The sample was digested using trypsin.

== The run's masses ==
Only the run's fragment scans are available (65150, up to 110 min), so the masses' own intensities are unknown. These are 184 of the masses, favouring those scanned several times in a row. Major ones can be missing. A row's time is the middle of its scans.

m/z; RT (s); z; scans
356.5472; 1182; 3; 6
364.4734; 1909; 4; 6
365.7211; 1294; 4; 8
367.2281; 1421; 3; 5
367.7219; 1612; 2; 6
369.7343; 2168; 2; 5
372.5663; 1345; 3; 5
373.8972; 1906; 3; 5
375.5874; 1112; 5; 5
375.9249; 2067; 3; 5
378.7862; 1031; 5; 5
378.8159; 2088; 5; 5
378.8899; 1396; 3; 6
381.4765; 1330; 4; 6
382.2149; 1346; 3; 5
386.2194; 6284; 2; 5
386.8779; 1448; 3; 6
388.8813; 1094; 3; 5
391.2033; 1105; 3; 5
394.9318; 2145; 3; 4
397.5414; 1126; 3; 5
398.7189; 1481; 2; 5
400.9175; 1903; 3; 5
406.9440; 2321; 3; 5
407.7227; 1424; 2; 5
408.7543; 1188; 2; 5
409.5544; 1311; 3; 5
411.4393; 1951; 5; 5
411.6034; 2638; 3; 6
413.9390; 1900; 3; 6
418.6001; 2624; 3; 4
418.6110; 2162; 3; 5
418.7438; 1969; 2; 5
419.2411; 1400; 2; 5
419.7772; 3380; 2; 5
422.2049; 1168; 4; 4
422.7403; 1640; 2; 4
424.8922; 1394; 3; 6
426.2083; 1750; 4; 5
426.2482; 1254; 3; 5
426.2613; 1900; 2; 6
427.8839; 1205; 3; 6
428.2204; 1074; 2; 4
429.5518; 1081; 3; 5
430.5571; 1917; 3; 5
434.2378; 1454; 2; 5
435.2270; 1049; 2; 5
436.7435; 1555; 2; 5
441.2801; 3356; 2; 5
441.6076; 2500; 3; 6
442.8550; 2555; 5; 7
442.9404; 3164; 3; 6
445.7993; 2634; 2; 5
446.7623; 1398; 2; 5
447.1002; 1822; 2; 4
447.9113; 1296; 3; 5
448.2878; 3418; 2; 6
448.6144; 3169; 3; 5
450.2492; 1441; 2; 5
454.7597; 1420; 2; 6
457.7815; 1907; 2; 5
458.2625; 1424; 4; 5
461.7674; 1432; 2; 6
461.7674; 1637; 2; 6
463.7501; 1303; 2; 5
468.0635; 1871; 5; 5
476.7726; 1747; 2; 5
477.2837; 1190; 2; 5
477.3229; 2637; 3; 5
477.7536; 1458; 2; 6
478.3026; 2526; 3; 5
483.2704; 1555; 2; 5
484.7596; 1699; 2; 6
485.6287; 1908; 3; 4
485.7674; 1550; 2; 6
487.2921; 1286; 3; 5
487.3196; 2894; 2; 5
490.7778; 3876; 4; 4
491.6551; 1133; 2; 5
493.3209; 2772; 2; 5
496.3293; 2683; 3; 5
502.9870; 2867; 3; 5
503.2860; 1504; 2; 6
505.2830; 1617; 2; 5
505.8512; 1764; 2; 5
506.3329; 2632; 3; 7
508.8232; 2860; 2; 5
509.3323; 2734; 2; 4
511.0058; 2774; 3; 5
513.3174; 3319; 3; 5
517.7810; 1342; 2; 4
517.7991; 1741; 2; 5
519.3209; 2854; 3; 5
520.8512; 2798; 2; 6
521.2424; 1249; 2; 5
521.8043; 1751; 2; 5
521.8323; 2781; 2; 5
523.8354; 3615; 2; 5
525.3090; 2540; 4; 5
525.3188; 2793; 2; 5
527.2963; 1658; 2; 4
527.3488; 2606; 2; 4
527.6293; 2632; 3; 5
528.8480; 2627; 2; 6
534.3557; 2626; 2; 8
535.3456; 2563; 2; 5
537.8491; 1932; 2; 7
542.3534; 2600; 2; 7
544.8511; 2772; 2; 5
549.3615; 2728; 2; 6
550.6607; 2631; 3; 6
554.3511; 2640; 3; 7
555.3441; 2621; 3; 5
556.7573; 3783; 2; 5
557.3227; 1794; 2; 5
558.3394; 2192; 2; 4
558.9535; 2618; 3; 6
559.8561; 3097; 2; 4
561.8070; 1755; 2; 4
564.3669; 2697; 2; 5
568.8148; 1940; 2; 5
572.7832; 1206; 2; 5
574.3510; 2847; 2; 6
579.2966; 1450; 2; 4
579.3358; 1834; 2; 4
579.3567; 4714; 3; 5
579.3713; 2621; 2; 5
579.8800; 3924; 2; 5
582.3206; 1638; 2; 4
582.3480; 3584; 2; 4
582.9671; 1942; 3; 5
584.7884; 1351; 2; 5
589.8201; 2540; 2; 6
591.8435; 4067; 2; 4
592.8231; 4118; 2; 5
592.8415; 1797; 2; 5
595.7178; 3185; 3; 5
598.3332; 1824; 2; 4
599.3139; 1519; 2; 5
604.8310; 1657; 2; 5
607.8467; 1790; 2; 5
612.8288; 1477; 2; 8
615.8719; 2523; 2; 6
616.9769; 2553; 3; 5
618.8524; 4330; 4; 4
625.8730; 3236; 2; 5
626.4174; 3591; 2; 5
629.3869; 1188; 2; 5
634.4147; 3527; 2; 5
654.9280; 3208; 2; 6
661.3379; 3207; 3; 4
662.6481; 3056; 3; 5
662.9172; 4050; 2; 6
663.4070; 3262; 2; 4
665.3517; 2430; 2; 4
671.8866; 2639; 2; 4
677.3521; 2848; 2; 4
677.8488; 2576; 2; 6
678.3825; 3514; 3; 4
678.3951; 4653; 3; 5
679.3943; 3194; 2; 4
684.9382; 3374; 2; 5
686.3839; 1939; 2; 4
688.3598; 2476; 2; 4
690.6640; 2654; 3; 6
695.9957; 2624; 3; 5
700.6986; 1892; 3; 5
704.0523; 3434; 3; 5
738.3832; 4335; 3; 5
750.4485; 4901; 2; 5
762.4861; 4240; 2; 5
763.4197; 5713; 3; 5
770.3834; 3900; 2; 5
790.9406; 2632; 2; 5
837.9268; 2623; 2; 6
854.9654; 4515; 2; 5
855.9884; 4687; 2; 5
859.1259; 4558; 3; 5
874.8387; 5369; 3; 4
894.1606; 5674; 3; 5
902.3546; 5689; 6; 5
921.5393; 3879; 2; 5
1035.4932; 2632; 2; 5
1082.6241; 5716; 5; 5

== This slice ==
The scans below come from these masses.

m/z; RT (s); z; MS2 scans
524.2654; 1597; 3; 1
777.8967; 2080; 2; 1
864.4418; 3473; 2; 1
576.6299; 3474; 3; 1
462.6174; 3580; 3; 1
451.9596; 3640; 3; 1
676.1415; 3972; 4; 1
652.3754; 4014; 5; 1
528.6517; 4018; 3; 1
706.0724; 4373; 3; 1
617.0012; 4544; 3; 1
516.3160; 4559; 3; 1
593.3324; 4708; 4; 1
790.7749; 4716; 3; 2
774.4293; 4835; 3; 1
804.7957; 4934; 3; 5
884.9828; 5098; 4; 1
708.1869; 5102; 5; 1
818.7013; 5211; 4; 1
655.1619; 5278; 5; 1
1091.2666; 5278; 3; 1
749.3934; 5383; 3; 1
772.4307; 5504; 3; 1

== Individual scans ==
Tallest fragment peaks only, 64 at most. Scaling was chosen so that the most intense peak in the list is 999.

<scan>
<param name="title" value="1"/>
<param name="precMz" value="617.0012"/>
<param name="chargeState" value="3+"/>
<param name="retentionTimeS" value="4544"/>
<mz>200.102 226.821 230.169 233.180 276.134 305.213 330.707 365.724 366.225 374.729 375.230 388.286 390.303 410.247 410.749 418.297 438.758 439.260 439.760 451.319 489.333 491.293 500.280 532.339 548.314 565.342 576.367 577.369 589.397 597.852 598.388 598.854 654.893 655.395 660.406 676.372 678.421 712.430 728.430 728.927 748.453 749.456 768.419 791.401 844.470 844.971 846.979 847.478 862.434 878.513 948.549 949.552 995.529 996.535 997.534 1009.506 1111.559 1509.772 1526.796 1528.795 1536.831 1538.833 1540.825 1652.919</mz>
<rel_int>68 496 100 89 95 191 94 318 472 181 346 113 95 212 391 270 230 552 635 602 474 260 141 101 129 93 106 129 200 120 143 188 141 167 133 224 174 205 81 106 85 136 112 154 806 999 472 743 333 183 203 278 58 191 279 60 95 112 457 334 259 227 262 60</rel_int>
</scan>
Peptide: (+304.21)-WGQN(+0.98)AFQNFK(+304.21) (high, 90%)
Peaks accounted for:
y1	451.319
y2	598.388
y3	712.430
b1	491.293
b2	548.314
b3	676.372
b4	791.401
b5	862.434
b6	1009.506
cleaved tag	305.213

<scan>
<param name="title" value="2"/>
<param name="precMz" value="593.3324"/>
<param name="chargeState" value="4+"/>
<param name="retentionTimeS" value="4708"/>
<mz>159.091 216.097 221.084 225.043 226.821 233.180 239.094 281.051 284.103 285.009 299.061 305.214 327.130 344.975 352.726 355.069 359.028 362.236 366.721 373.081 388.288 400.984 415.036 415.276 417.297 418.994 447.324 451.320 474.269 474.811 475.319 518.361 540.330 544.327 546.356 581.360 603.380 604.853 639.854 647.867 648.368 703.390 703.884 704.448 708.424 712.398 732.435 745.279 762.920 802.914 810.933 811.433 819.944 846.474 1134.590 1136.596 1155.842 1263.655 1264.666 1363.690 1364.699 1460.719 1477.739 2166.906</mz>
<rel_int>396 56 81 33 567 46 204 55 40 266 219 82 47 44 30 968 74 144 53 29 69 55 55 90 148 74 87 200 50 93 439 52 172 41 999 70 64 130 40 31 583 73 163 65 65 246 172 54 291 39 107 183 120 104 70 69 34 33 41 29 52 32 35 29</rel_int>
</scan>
Peptide: (+304.21)-GIAWNTQSEMDLLRK(+304.21) (very high, 99%)
Peaks accounted for:
y1	451.320
y4++	417.297
y5++	474.811
y6++	540.330
y7++	604.853
y8++	648.368
y9++	712.398
y10++	762.920
y11++	819.944
b1	362.236
b2	475.319
b3	546.356
b4	732.435
b5	846.474
y8-NH3++	639.854
y9-H2O++	703.390
y9-NH3++	703.884
y11-H2O++	810.933
y11-NH3++	811.433
a2	447.324
a3	518.361
internal-NT	216.097
imm(W)	159.091
cleaved tag	305.214

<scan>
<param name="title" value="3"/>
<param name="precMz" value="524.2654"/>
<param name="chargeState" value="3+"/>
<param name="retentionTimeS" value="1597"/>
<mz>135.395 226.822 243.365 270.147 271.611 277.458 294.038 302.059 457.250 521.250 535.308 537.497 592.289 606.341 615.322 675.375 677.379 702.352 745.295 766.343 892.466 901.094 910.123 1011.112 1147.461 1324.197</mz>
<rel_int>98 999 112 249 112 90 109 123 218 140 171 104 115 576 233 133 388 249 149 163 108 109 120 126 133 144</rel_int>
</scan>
Peptide: (+304.21)-ETAAQSSAGAAM(+15.99)R (very high, 99%)
Peaks accounted for:
y5	521.250
y6	592.289
y8	766.343
b2	535.308
b3	606.341
b4	677.379
b6	892.466
y5-CH4SO	457.250
y7-CH4SO	615.322
y8-CH4SO	702.352

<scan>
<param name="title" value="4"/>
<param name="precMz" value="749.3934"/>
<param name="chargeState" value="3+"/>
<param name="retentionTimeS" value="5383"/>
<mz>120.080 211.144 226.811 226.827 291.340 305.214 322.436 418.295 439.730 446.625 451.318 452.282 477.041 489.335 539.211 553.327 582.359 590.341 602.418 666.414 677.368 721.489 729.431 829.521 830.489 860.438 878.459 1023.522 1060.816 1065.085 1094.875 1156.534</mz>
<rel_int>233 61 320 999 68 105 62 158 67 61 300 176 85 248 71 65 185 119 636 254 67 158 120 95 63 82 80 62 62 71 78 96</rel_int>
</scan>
Peptide: (+304.21)-N(+0.98)GLSNSYDFLTFMK(+304.21) (high, 95%)
Peaks accounted for:
y1	451.318
y2	582.359
y3	729.431
y4	830.489
b3	590.341
b4	677.368
b6	878.459
b8	1156.534
b6-H2O	860.438
b7-H2O	1023.522
imm(F)	120.080
cleaved tag	305.214

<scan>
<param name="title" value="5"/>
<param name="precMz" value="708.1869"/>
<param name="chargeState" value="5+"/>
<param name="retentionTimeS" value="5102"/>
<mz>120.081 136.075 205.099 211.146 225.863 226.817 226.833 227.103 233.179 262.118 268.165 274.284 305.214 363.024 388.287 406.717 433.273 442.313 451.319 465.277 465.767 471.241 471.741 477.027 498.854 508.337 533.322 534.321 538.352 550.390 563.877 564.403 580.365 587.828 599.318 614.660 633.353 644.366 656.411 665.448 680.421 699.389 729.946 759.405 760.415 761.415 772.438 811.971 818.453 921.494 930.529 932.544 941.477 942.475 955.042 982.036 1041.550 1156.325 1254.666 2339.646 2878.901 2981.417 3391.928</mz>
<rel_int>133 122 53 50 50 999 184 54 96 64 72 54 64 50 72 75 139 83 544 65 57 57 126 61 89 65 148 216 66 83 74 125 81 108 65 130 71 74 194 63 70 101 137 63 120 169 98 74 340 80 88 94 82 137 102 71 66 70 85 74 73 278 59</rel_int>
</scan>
Peptide: (+304.21)-QTPEIGYMPGHLTWYFGEELK(+304.21)K(+304.21) (high, 90%)
Peaks accounted for:
y1	451.319
y2++	442.313
y3++	498.854
y6++	656.411
y7++	729.946
y10++	955.042
b1	433.273
b2	534.321
b4	760.415
b6	930.529
imm(F)	120.081
imm(Y)	136.075
cleaved tag	305.214

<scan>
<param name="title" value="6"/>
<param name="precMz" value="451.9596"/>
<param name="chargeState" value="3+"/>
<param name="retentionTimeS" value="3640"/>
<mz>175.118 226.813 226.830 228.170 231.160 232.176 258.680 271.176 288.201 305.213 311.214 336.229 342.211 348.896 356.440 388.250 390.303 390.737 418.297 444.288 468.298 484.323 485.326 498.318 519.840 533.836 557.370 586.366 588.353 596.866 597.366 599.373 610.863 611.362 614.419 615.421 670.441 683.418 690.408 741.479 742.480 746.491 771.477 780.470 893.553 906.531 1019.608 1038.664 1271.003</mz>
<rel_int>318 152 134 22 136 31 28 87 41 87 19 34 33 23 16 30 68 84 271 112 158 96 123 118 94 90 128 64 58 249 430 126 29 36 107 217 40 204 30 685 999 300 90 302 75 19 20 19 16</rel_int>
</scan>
Peptide: (+304.21)-RLPPLNALR (very high, 99%)
Peaks accounted for:
y1	175.118
y2	288.201
y5	586.366
y6	683.418
y6++	342.211
y7	780.470
y7++	390.737
y8	893.553
b1++	231.160
b3++	336.229
b6++	498.318
b7++	533.836
y2-NH3	271.176
b2-NH3	557.370
cleaved tag	305.213

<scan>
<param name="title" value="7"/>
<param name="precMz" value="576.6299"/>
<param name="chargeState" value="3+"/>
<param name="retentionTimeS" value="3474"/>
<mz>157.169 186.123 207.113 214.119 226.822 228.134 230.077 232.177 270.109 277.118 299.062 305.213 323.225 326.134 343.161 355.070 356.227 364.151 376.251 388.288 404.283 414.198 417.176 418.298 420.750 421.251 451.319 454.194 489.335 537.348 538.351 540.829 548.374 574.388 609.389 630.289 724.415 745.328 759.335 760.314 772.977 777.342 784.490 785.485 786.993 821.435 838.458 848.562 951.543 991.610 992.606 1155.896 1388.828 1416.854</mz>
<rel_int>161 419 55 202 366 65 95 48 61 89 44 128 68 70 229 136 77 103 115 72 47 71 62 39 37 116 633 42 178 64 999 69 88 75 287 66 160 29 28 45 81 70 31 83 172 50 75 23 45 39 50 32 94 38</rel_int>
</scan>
Peptide: NVEASFELNDASK(+304.21) (very high, 99%)
Peaks accounted for:
y1	451.319
y2	538.351
y3	609.389
y4	724.415
y5	838.458
y6	951.543
b2	214.119
b3	343.161
b4	414.198
b7	777.342
y5-NH3	821.435
b3-NH3	326.134
b6-H2O	630.289
b7-H2O	759.335
b7-NH3	760.314
a2	186.123
internal-LN	228.134
internal-ND	230.077
internal-FE	277.118
internal-SFE	364.151
cleaved tag	305.213

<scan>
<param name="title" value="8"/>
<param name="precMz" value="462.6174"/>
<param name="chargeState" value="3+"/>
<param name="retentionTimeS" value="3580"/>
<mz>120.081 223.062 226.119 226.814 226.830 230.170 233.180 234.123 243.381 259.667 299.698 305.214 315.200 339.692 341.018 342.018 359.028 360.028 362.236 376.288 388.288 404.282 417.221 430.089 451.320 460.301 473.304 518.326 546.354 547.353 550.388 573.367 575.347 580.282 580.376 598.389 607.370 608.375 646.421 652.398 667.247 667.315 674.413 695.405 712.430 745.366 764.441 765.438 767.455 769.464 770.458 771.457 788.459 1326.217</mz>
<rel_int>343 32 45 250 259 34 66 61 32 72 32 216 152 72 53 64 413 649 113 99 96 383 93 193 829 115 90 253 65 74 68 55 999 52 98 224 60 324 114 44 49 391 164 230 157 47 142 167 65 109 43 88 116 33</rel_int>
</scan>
Peptide: (+304.21)-VNGVNFK(+304.21) (very high, 99%)
Peaks accounted for:
y1	451.320
y2	598.389
y2++	299.698
y3	712.430
b1	404.282
b2	518.326
b3	575.347
b4	674.413
b5	788.459
y2-H2O	580.376
y3-NH3	695.405
a1	376.288
a3	547.353
a4	646.421
imm(F)	120.081
cleaved tag	305.214

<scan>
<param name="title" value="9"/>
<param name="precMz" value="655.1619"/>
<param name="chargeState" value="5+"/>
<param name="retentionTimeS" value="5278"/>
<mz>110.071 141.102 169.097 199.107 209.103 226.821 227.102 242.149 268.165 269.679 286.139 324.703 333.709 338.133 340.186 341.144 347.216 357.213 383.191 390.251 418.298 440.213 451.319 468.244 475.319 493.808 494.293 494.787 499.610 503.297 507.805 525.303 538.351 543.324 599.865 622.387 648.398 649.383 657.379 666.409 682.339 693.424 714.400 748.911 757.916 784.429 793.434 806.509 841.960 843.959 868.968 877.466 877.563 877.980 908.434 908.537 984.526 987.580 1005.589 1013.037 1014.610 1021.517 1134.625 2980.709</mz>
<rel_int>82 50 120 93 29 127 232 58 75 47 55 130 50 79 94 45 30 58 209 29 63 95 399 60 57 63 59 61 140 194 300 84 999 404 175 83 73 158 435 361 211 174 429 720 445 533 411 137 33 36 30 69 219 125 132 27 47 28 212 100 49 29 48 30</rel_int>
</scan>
Peptide: (+304.21)-LGFAIAHALDNSAPAVDGIEPELQSK(+304.21) (very high, 99%)
Peaks accounted for:
y1	451.319
y2	538.351
y2++	269.679
y3	666.409
y3++	333.709
y4++	390.251
y5	908.537
y6	1005.589
y6++	503.297
y7	1134.625
y13++	843.959
b1	418.298
b2	475.319
b3	622.387
b4	693.424
b5	806.509
b7	1014.610
b7++	507.805
b8++	543.324
b9++	599.865
b10++	657.379
b11++	714.400
b12++	757.916
b13++	793.434
b14++	841.960
b17++	984.526
b18++	1013.037
y3-H2O	648.398
y3-NH3	649.383
y3-H2O++	324.703
y6-H2O	987.580
y6-H2O++	494.293
y6-NH3++	494.787
b12-H2O++	748.911
b13-H2O++	784.429
b15-NH3++	868.968
internal-AP-CO	141.102
internal-AP	169.097
internal-EP-CO	199.107
internal-AH	209.103
internal-EP	227.102
internal-LQ	242.149
internal-PAV	268.165
internal-AVD	286.139
internal-IEP	340.186
internal-PAVD	383.191
internal-PAVDG	440.213
internal-PELQ	468.244
imm(H)	110.071

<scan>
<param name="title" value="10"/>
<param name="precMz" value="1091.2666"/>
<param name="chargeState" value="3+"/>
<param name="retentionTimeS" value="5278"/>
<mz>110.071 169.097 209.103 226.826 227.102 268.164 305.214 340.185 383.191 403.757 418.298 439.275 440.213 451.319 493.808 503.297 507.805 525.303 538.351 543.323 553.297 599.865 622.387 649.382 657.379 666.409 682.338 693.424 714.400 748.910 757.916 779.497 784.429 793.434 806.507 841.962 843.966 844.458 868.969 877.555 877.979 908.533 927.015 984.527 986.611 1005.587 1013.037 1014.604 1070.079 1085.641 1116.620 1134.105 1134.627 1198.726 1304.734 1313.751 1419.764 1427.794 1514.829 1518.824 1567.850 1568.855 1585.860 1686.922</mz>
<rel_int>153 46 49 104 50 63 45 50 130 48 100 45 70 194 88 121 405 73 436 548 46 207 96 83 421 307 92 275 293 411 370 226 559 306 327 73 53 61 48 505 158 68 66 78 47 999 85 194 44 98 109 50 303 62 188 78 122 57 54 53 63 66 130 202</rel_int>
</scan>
The same neutral mass as scan 9, in a different charge state and at about the same time. The peaks in common include that scan's y1, y2, y3, y5, y6, y6++, y7 and y13++.
Peptide: (+304.21)-LGFAIAHALDNSAPAVDGIEPELQSK(+304.21) (very high, 99%)
Peaks accounted for:
y1	451.319
y2	538.351
y3	666.409
y4	779.497
y5	908.533
y6	1005.587
y6++	503.297
y7	1134.627
y9	1304.734
y10	1419.764
y11	1518.824
y13	1686.922
y13++	843.966
b1	418.298
b3	622.387
b4	693.424
b5	806.507
b7	1014.604
b7++	507.805
b8	1085.641
b8++	543.323
b9	1198.726
b9++	599.865
b10	1313.751
b10++	657.379
b11	1427.794
b11++	714.400
b12	1514.829
b12++	757.916
b13	1585.860
b13++	793.434
b14++	841.962
b16++	927.015
b17++	984.527
b18++	1013.037
b20++	1134.105
y3-NH3	649.382
y7-H2O	1116.620
b12-H2O++	748.910
b13-H2O	1567.850
b13-H2O++	784.429
b15-NH3++	868.969
a7	986.611
internal-AP	169.097
internal-AH	209.103
internal-EP	227.102
internal-PAV	268.164
internal-IEP	340.185
internal-PAVD	383.191
internal-PAVDG	440.213
internal-PAVDGI	553.297
imm(H)	110.071
cleaved tag	305.214
b13-H2O M+1	1568.855

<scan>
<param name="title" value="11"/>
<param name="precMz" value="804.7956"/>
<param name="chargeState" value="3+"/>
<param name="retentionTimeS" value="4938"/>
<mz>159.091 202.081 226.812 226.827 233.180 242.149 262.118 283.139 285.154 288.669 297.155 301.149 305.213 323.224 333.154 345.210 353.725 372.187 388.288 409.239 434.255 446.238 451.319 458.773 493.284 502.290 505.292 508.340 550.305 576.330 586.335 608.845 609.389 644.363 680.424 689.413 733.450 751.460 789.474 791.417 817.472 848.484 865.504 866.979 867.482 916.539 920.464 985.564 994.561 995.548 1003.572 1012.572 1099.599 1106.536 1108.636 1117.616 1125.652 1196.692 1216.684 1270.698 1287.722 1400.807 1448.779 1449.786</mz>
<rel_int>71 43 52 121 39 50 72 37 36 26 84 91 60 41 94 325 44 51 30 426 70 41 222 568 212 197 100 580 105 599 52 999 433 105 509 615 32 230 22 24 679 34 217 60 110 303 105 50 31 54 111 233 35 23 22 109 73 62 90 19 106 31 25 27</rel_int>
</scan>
Peptide: (+304.21)-EAAIQVSNVAIFNAATGK(+304.21) (very high, 99%)
Peaks accounted for:
y1	451.319
y2	508.340
y3	609.389
y4	680.424
y5	751.460
y6	865.504
y7	1012.572
y8	1125.652
y9	1196.692
b1	434.255
b2	505.292
b3	576.330
b4	689.413
b5	817.472
b6	916.539
b7	1003.572
b8	1117.616
b9	1216.684
b10	1287.722
b11	1400.807
y5-H2O	733.450
y6-NH3	848.484
y7-H2O	994.561
y7-NH3	995.548
y8-NH3	1108.636
b7-H2O	985.564
b8-H2O	1099.599
b10-NH3	1270.698
a5	789.474
internal-SN	202.081
internal-IQ	242.149
internal-FN	262.118
internal-VSN-H2O	283.139
internal-NVA	285.154
internal-VSN	301.149
internal-FNA	333.154
internal-SNVA	372.187
internal-AIFN	446.238
cleaved tag	305.213

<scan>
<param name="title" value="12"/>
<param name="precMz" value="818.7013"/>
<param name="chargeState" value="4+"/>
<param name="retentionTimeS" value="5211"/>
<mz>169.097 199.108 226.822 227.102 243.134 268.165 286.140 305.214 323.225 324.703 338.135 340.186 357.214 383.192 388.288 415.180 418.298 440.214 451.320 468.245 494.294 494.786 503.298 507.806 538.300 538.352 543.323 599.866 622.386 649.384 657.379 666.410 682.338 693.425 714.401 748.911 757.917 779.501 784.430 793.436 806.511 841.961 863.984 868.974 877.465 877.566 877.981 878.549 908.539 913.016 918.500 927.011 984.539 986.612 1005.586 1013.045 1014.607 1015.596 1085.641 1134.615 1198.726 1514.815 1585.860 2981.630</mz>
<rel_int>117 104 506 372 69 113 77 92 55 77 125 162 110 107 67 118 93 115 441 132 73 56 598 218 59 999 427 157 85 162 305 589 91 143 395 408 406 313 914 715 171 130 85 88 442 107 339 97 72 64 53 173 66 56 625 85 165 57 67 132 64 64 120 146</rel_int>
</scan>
The same neutral mass as scan 10, at another charge. Recurring here: that scan's b18++, y1, y2, y3, y4, y5, y6 and y6++.
Peptide: (+304.21)-LGFAIAHALDNSAPAVDGIEPELQSK(+304.21) (very high, 99%)
Peaks accounted for:
y1	451.320
y2	538.352
y3	666.410
y4	779.501
y5	908.539
y6	1005.586
y6++	503.298
b1	418.298
b3	622.386
b4	693.425
b5	806.511
b7	1014.607
b7++	507.806
b8	1085.641
b8++	543.323
b9	1198.726
b9++	599.866
b10++	657.379
b11++	714.401
b12	1514.815
b12++	757.917
b13	1585.860
b13++	793.436
b14++	841.961
b16++	927.011
b18++	1013.045
y3-NH3	649.384
y3-H2O++	324.703
y6-H2O++	494.294
y6-NH3++	494.786
b12-H2O++	748.911
b13-H2O++	784.430
b15-NH3++	868.974
b16-NH3++	918.500
a7	986.612
internal-AP	169.097
internal-EP-CO	199.108
internal-EP	227.102
internal-IE	243.134
internal-PAV	268.165
internal-AVD	286.140
internal-IEP	340.186
internal-PAVD	383.192
internal-DGIE	415.180
internal-PAVDG	440.214
internal-PELQ	468.245
cleaved tag	305.214

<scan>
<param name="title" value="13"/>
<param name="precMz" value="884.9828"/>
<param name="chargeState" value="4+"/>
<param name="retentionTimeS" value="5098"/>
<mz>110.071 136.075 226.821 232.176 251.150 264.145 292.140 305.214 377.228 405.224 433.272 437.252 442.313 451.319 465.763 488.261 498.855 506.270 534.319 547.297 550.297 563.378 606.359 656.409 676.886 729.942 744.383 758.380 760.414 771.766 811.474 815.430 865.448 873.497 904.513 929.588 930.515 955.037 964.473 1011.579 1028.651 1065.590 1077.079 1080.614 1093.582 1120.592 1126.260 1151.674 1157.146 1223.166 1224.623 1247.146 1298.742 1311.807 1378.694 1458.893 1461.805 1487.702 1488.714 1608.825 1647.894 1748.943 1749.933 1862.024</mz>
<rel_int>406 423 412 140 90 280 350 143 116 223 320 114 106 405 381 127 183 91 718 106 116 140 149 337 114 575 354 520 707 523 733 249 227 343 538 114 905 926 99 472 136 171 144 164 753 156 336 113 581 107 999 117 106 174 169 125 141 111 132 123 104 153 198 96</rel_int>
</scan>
Same neutral mass as scan 5, at another charge and at about the same time. Recurring here: that scan's b4, b6, y1, y2++, y3++, y6++, y7++ and y10++.
Peptide: (+304.21)-QTPEIGYMPGHLTWYFGEELK(+304.21)K(+304.21) (very high, 99%)
Peaks accounted for:
y1	451.319
y2++	442.313
y3++	498.855
y4++	563.378
y6	1311.807
y6++	656.409
y7++	729.942
y8++	811.474
y9++	904.513
y10++	955.037
y11++	1011.579
y14++	1157.146
y14+++	771.766
b1	433.272
b2	534.319
b4	760.414
b5	873.497
b6	930.515
b7	1093.582
b8	1224.623
b10	1378.694
b11++	758.380
b13++	865.448
a7	1065.590
internal-HL	251.150
internal-PGH	292.140
internal-PGHL	405.224
internal-PGHLT	506.270
imm(H)	110.071
imm(Y)	136.075
cleaved tag	305.214

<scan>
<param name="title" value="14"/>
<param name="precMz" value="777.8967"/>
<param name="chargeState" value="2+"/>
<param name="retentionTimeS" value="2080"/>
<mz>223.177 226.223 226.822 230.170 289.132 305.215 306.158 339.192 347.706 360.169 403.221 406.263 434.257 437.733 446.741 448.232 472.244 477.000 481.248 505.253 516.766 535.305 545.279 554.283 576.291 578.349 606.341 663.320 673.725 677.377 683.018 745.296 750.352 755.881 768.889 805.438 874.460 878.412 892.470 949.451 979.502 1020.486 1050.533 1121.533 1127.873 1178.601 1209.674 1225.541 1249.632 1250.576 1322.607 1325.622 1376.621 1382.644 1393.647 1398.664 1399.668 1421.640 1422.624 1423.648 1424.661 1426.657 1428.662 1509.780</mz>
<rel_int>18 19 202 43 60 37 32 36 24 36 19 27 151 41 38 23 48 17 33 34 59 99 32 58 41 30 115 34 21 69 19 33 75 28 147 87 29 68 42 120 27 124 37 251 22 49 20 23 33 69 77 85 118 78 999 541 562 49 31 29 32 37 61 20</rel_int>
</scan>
Against scan 3, the neutral mass is about 16.00 Da lighter. The peaks in common include that scan's b2, b3, b4 and b6. Moved by the same mass: that scan's y5 to 505.253, y6 to 576.291, y8 to 750.352.
Peptide: (+304.21)-ETAAQSSAGAAMR (very high, 99%)
Peaks accounted for:
y2	306.158
y4	448.232
y5	505.253
y6	576.291
y7	663.320
y8	750.352
y9	878.412
y10	949.451
y11	1020.486
y12	1121.533
b1	434.257
b2	535.305
b3	606.341
b4	677.377
b5	805.438
b6	892.470
b7	979.502
b8	1050.533
b10	1178.601
b11	1249.632
y2-NH3	289.132
y3-NH3	360.169
b6-H2O	874.460
a1	406.263
a3	578.349
p-H2O++	768.889
cleaved tag	305.215

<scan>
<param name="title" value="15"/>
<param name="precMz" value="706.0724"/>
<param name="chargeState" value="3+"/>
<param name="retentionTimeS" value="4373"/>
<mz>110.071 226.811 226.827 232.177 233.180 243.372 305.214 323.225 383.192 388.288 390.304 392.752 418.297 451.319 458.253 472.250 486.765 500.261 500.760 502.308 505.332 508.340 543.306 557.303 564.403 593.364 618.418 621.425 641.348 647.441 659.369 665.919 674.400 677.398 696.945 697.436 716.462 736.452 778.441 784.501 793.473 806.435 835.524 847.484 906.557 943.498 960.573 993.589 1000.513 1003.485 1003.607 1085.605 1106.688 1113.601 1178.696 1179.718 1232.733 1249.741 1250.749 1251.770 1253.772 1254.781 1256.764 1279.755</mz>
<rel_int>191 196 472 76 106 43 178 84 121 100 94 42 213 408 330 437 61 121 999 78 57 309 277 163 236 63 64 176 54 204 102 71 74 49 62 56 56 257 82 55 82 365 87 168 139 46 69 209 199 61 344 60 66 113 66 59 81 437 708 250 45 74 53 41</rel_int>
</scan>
Peptide: (+304.21)-Q(-17.03)ATAFHGIPAVDLGK(+304.21) (moderate, 70%)
Peaks accounted for:
y1	451.319
y2	508.340
y3	621.425
y4	736.452
y5	835.524
y6	906.557
y7	1003.607
y7++	502.308
b4	659.369
b5	806.435
b6	943.498
b6++	472.250
b7	1000.513
b7++	500.760
b8	1113.601
b8++	557.303
b10++	641.348
a5	778.441
a8	1085.605
internal-PAVD	383.192
imm(H)	110.071
cleaved tag	305.214

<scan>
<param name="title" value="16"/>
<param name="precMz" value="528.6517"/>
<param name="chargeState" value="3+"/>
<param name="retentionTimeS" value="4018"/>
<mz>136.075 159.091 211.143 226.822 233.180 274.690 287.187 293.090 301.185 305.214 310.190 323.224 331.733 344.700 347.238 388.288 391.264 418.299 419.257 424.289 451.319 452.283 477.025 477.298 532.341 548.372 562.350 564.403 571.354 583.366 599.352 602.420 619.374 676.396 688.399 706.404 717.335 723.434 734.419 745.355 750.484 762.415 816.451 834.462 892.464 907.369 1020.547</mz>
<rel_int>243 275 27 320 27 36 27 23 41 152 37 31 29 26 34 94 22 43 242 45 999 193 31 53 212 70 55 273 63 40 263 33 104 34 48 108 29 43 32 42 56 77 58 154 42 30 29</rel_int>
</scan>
Peptide: (+304.21)-NISSQWIK(+304.21) (very high, 99%)
Peaks accounted for:
y1	451.319
y2	564.403
y3	750.484
b1	419.257
b2	532.341
b3	619.374
b4	706.404
b5	834.462
b6	1020.547
b4-H2O	688.399
b5-H2O	816.451
a1	391.264
imm(W)	159.091
cleaved tag	305.214

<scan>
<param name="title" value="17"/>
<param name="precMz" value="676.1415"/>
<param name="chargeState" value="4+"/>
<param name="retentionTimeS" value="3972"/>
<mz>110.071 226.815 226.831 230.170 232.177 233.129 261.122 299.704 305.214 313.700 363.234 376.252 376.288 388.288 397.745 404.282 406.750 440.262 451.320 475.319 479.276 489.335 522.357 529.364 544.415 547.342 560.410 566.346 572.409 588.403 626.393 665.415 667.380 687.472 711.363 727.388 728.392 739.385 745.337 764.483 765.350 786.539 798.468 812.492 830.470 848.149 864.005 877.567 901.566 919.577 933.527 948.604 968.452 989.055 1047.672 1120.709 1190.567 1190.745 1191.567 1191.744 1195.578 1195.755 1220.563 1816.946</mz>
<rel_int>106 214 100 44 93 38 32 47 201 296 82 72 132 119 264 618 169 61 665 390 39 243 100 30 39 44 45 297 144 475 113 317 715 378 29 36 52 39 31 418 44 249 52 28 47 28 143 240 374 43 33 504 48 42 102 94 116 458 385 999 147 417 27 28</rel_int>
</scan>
Peptide: (+304.21)-ALHVSYPNK(+304.21)ADVEFAK(+304.21) (very high, 99%)
Peaks accounted for:
y1	451.320
y2	522.357
y4	798.468
y10++	864.005
y12++	989.055
b1	376.252
b2	489.335
b3	626.393
b3++	313.700
b4++	363.234
b5	812.492
b5++	406.750
y5-H2O++	440.262
b5-H2O++	397.745
b6-H2O++	479.276
internal-PNK(+304.21)AD	830.470
imm(H)	110.071
cleaved tag	305.214

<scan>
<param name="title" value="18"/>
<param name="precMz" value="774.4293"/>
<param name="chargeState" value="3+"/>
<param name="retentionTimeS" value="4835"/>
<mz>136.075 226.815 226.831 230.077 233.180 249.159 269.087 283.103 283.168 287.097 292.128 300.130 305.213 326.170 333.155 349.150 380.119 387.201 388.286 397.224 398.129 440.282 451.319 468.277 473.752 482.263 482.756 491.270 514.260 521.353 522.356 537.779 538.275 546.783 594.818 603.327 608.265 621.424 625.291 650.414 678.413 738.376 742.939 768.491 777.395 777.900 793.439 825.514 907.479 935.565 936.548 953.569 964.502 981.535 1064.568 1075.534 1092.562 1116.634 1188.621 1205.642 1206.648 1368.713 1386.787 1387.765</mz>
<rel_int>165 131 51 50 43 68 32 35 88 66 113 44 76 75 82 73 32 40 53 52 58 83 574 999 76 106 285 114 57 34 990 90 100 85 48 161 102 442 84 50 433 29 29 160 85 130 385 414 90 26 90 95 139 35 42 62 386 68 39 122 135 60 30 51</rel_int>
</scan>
Peptide: (+304.21)-YPLDNGQLYQGFVAK(+304.21) (very high, 99%)
Peaks accounted for:
y1	451.319
y2	522.356
y3	621.424
y4	768.491
y5	825.514
y6	953.569
y7	1116.634
b1	468.277
b3	678.413
b4	793.439
b5	907.479
b6	964.502
b7	1092.562
b8	1205.642
b9	1368.713
y6-NH3	936.548
b7-NH3	1075.534
b8-NH3	1188.621
a1	440.282
a3	650.414
a7	1064.568
internal-DN	230.077
internal-DNG	287.097
internal-YQ	292.128
internal-NGQ	300.130
internal-PLD	326.170
internal-QGF	333.155
internal-YQG	349.150
internal-PLDNGQ	625.291
imm(Y)	136.075
cleaved tag	305.213
b8 M+1	1206.648

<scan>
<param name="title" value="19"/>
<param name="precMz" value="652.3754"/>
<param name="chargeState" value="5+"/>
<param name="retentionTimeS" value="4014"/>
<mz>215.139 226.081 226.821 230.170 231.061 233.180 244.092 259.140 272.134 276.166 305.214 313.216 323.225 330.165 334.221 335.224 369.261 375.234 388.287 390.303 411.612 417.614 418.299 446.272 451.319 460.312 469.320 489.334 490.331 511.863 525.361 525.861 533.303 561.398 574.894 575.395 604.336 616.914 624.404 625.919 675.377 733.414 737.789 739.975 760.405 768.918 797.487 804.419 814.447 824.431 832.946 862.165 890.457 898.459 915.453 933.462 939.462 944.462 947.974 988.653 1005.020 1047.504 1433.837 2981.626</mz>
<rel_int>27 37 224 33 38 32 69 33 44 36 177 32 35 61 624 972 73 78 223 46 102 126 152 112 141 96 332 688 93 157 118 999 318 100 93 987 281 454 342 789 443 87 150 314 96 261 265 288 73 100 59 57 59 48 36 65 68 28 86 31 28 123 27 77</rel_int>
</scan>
Peptide: (+304.21)-K(+304.21)ISLVTLDDQGK(+304.21)NEEAASAVTR (very high, 99%)
Peaks accounted for:
y2	276.166
y3	375.234
y4	446.272
y5	533.303
y6	604.336
y7	675.377
y8	804.419
y9	933.462
y10	1047.504
y12++	768.918
y13++	832.946
y14++	890.457
y15++	947.974
b1++	369.261
b3++	469.320
b4++	525.861
b5++	575.395
b6++	625.919
b8++	739.975
b9++	797.487
b12+++	737.789
y2-NH3	259.140
y9-H2O	915.453
y12-NH3++	760.405
y13-NH3++	824.431
y15-NH3++	939.462
b3-H2O++	460.312
b6-H2O++	616.914
internal-TL	215.139
internal-DD	231.061
internal-DQ	244.092
internal-TLD	330.165
internal-GK(+304.21)	490.331
internal-DQGK(+304.21)	733.414
cleaved tag	305.214

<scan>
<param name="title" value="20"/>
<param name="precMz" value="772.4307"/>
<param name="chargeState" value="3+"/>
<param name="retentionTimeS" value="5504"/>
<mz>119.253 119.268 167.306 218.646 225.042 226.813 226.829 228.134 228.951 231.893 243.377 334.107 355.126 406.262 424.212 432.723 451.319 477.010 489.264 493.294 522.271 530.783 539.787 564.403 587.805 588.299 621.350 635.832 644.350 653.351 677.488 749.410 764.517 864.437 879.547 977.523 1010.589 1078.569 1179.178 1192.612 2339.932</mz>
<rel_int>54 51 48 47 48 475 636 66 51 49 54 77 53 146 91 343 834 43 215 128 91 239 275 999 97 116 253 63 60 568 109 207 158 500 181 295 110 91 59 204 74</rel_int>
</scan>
Peptide: (+304.21)-TSQQDLTNLMDSLLK(+304.21) (very high, 99%)
Peaks accounted for:
y1	451.319
y2	564.403
y3	677.488
y4	764.517
y5	879.547
y6	1010.589
b1	406.262
b2	493.294
b3	621.350
b4	749.410
b5	864.437
b6	977.523
b7	1078.569
b8	1192.612
internal-NL	228.134
internal-MDS	334.107

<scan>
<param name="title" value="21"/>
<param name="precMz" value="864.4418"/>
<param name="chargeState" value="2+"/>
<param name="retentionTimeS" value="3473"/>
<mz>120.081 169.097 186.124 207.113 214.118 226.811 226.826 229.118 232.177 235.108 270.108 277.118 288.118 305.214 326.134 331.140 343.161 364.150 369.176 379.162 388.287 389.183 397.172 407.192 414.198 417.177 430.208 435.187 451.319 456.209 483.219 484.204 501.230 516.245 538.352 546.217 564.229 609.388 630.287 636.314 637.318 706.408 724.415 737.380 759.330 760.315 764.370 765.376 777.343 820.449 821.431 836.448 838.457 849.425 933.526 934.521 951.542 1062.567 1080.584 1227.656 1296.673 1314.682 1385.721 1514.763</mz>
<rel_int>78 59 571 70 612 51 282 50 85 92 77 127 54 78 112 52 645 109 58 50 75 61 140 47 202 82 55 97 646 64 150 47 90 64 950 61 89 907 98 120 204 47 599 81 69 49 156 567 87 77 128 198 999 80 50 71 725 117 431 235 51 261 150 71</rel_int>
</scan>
Same neutral mass as scan 7, in a different charge state and at about the same time. Recurring here: that scan's b4, b7, y1, y2, y3, y4, y5 and y6.
Peptide: NVEASFELNDASK(+304.21) (very high, 99%)
Peaks accounted for:
y1	451.319
y2	538.352
y3	609.388
y4	724.415
y5	838.457
y6	951.542
y7	1080.584
y8	1227.656
y9	1314.682
y10	1385.721
y11	1514.763
b2	214.118
b3	343.161
b4	414.198
b5	501.230
b7	777.343
y4-H2O	706.408
y5-H2O	820.449
y5-NH3	821.431
y6-H2O	933.526
y6-NH3	934.521
y7-H2O	1062.567
y9-H2O	1296.673
b3-NH3	326.134
b4-NH3	397.172
b5-H2O	483.219
b5-NH3	484.204
b6-H2O	630.287
b7-H2O	759.330
b7-NH3	760.315
a2	186.124
internal-SF-CO	207.113
internal-VE	229.118
internal-SF	235.108
internal-EAS-H2O	270.108
internal-FE	277.118
internal-EAS	288.118
internal-SFE	364.150
internal-EASF	435.187
imm(F)	120.081
cleaved tag	305.214

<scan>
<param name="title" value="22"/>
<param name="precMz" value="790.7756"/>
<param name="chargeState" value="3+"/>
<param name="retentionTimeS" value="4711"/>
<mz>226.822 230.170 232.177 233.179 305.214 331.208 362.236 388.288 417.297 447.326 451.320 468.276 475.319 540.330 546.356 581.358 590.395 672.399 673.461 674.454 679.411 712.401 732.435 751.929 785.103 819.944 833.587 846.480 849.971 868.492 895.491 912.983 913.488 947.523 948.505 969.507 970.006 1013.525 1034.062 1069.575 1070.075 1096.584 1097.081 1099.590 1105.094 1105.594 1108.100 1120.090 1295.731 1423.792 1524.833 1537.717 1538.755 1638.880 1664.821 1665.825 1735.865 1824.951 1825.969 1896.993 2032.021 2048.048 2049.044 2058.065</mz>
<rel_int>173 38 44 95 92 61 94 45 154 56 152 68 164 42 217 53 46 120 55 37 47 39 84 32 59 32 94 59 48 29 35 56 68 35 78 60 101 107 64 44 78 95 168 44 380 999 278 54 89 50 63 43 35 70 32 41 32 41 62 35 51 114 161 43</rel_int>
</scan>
The same neutral mass as scan 2, at another charge and at about the same time. The peaks in common include that scan's b3, b4, b5, y1, y4++, y6++, y9++ and y11++.
Peptide: (+304.21)-GIAWNTQSEMDLLRK(+304.21) (very high, 99%)
Peaks accounted for:
y1	451.320
y4	833.587
y4++	417.297
y6++	540.330
y8	1295.731
y9	1423.792
y9++	712.401
y10	1524.833
y11	1638.880
y11++	819.944
y12	1824.951
y12++	912.983
y13++	948.505
b1	362.236
b2	475.319
b3	546.356
b4	732.435
b5	846.480
b6	947.523
b11	1537.717
y2-NH3	590.395
a2	447.326
p-NH3+++	785.103
cleaved tag	305.214
y12++ M+1	913.488
y12 M+1	1825.969

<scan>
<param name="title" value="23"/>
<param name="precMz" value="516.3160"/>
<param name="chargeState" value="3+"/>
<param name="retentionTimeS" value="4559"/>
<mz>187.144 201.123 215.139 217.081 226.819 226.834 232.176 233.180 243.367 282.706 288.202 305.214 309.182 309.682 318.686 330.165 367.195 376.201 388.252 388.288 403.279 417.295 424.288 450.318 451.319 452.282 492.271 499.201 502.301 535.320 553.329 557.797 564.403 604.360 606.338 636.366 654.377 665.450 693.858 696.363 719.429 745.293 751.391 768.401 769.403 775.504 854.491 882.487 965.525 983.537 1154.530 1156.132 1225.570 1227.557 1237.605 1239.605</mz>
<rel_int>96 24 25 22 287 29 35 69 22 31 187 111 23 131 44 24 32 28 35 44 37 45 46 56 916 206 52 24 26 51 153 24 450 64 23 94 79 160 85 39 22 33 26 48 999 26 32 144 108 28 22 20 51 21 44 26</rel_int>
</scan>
Peptide: (+304.21)-FTTDLTLK(+304.21) (very high, 99%)
Peaks accounted for:
y1	451.319
y2	564.403
y2++	282.706
y3	665.450
b1	452.282
b2	553.329
b3	654.377
b4	769.403
b5	882.487
b6	983.537
b2-H2O	535.320
b3-H2O	636.366
b4-H2O	751.391
b6-H2O	965.525
a1	424.288
a5	854.491
internal-LT-CO	187.144
internal-LT	215.139
internal-TD	217.081
internal-TDL	330.165
cleaved tag	305.214

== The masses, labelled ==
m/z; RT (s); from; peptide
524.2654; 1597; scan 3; (+304.21)-ETAAQSSAGAAM(+15.99)R
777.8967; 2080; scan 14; (+304.21)-ETAAQSSAGAAMR
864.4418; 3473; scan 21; NVEASFELNDASK(+304.21)
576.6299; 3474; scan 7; NVEASFELNDASK(+304.21)
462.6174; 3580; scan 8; (+304.21)-VNGVNFK(+304.21)
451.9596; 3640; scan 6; (+304.21)-RLPPLNALR
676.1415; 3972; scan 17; (+304.21)-ALHVSYPNK(+304.21)ADVEFAK(+304.21)
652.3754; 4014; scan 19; (+304.21)-K(+304.21)ISLVTLDDQGK(+304.21)NEEAASAVTR
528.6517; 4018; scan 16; (+304.21)-NISSQWIK(+304.21)
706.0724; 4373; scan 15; (+304.21)-Q(-17.03)ATAFHGIPAVDLGK(+304.21) (uncertain)
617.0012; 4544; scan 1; (+304.21)-WGQN(+0.98)AFQNFK(+304.21)
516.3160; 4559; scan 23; (+304.21)-FTTDLTLK(+304.21)
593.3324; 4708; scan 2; (+304.21)-GIAWNTQSEMDLLRK(+304.21)
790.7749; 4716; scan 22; (+304.21)-GIAWNTQSEMDLLRK(+304.21)
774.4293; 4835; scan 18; (+304.21)-YPLDNGQLYQGFVAK(+304.21)
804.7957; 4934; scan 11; (+304.21)-EAAIQVSNVAIFNAATGK(+304.21)
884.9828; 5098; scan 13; (+304.21)-QTPEIGYMPGHLTWYFGEELK(+304.21)K(+304.21)
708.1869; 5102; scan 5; (+304.21)-QTPEIGYMPGHLTWYFGEELK(+304.21)K(+304.21)
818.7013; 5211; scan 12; (+304.21)-LGFAIAHALDNSAPAVDGIEPELQSK(+304.21)
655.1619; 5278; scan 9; (+304.21)-LGFAIAHALDNSAPAVDGIEPELQSK(+304.21)
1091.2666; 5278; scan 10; (+304.21)-LGFAIAHALDNSAPAVDGIEPELQSK(+304.21)
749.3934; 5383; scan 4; (+304.21)-N(+0.98)GLSNSYDFLTFMK(+304.21)
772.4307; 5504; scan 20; (+304.21)-TSQQDLTNLMDSLLK(+304.21)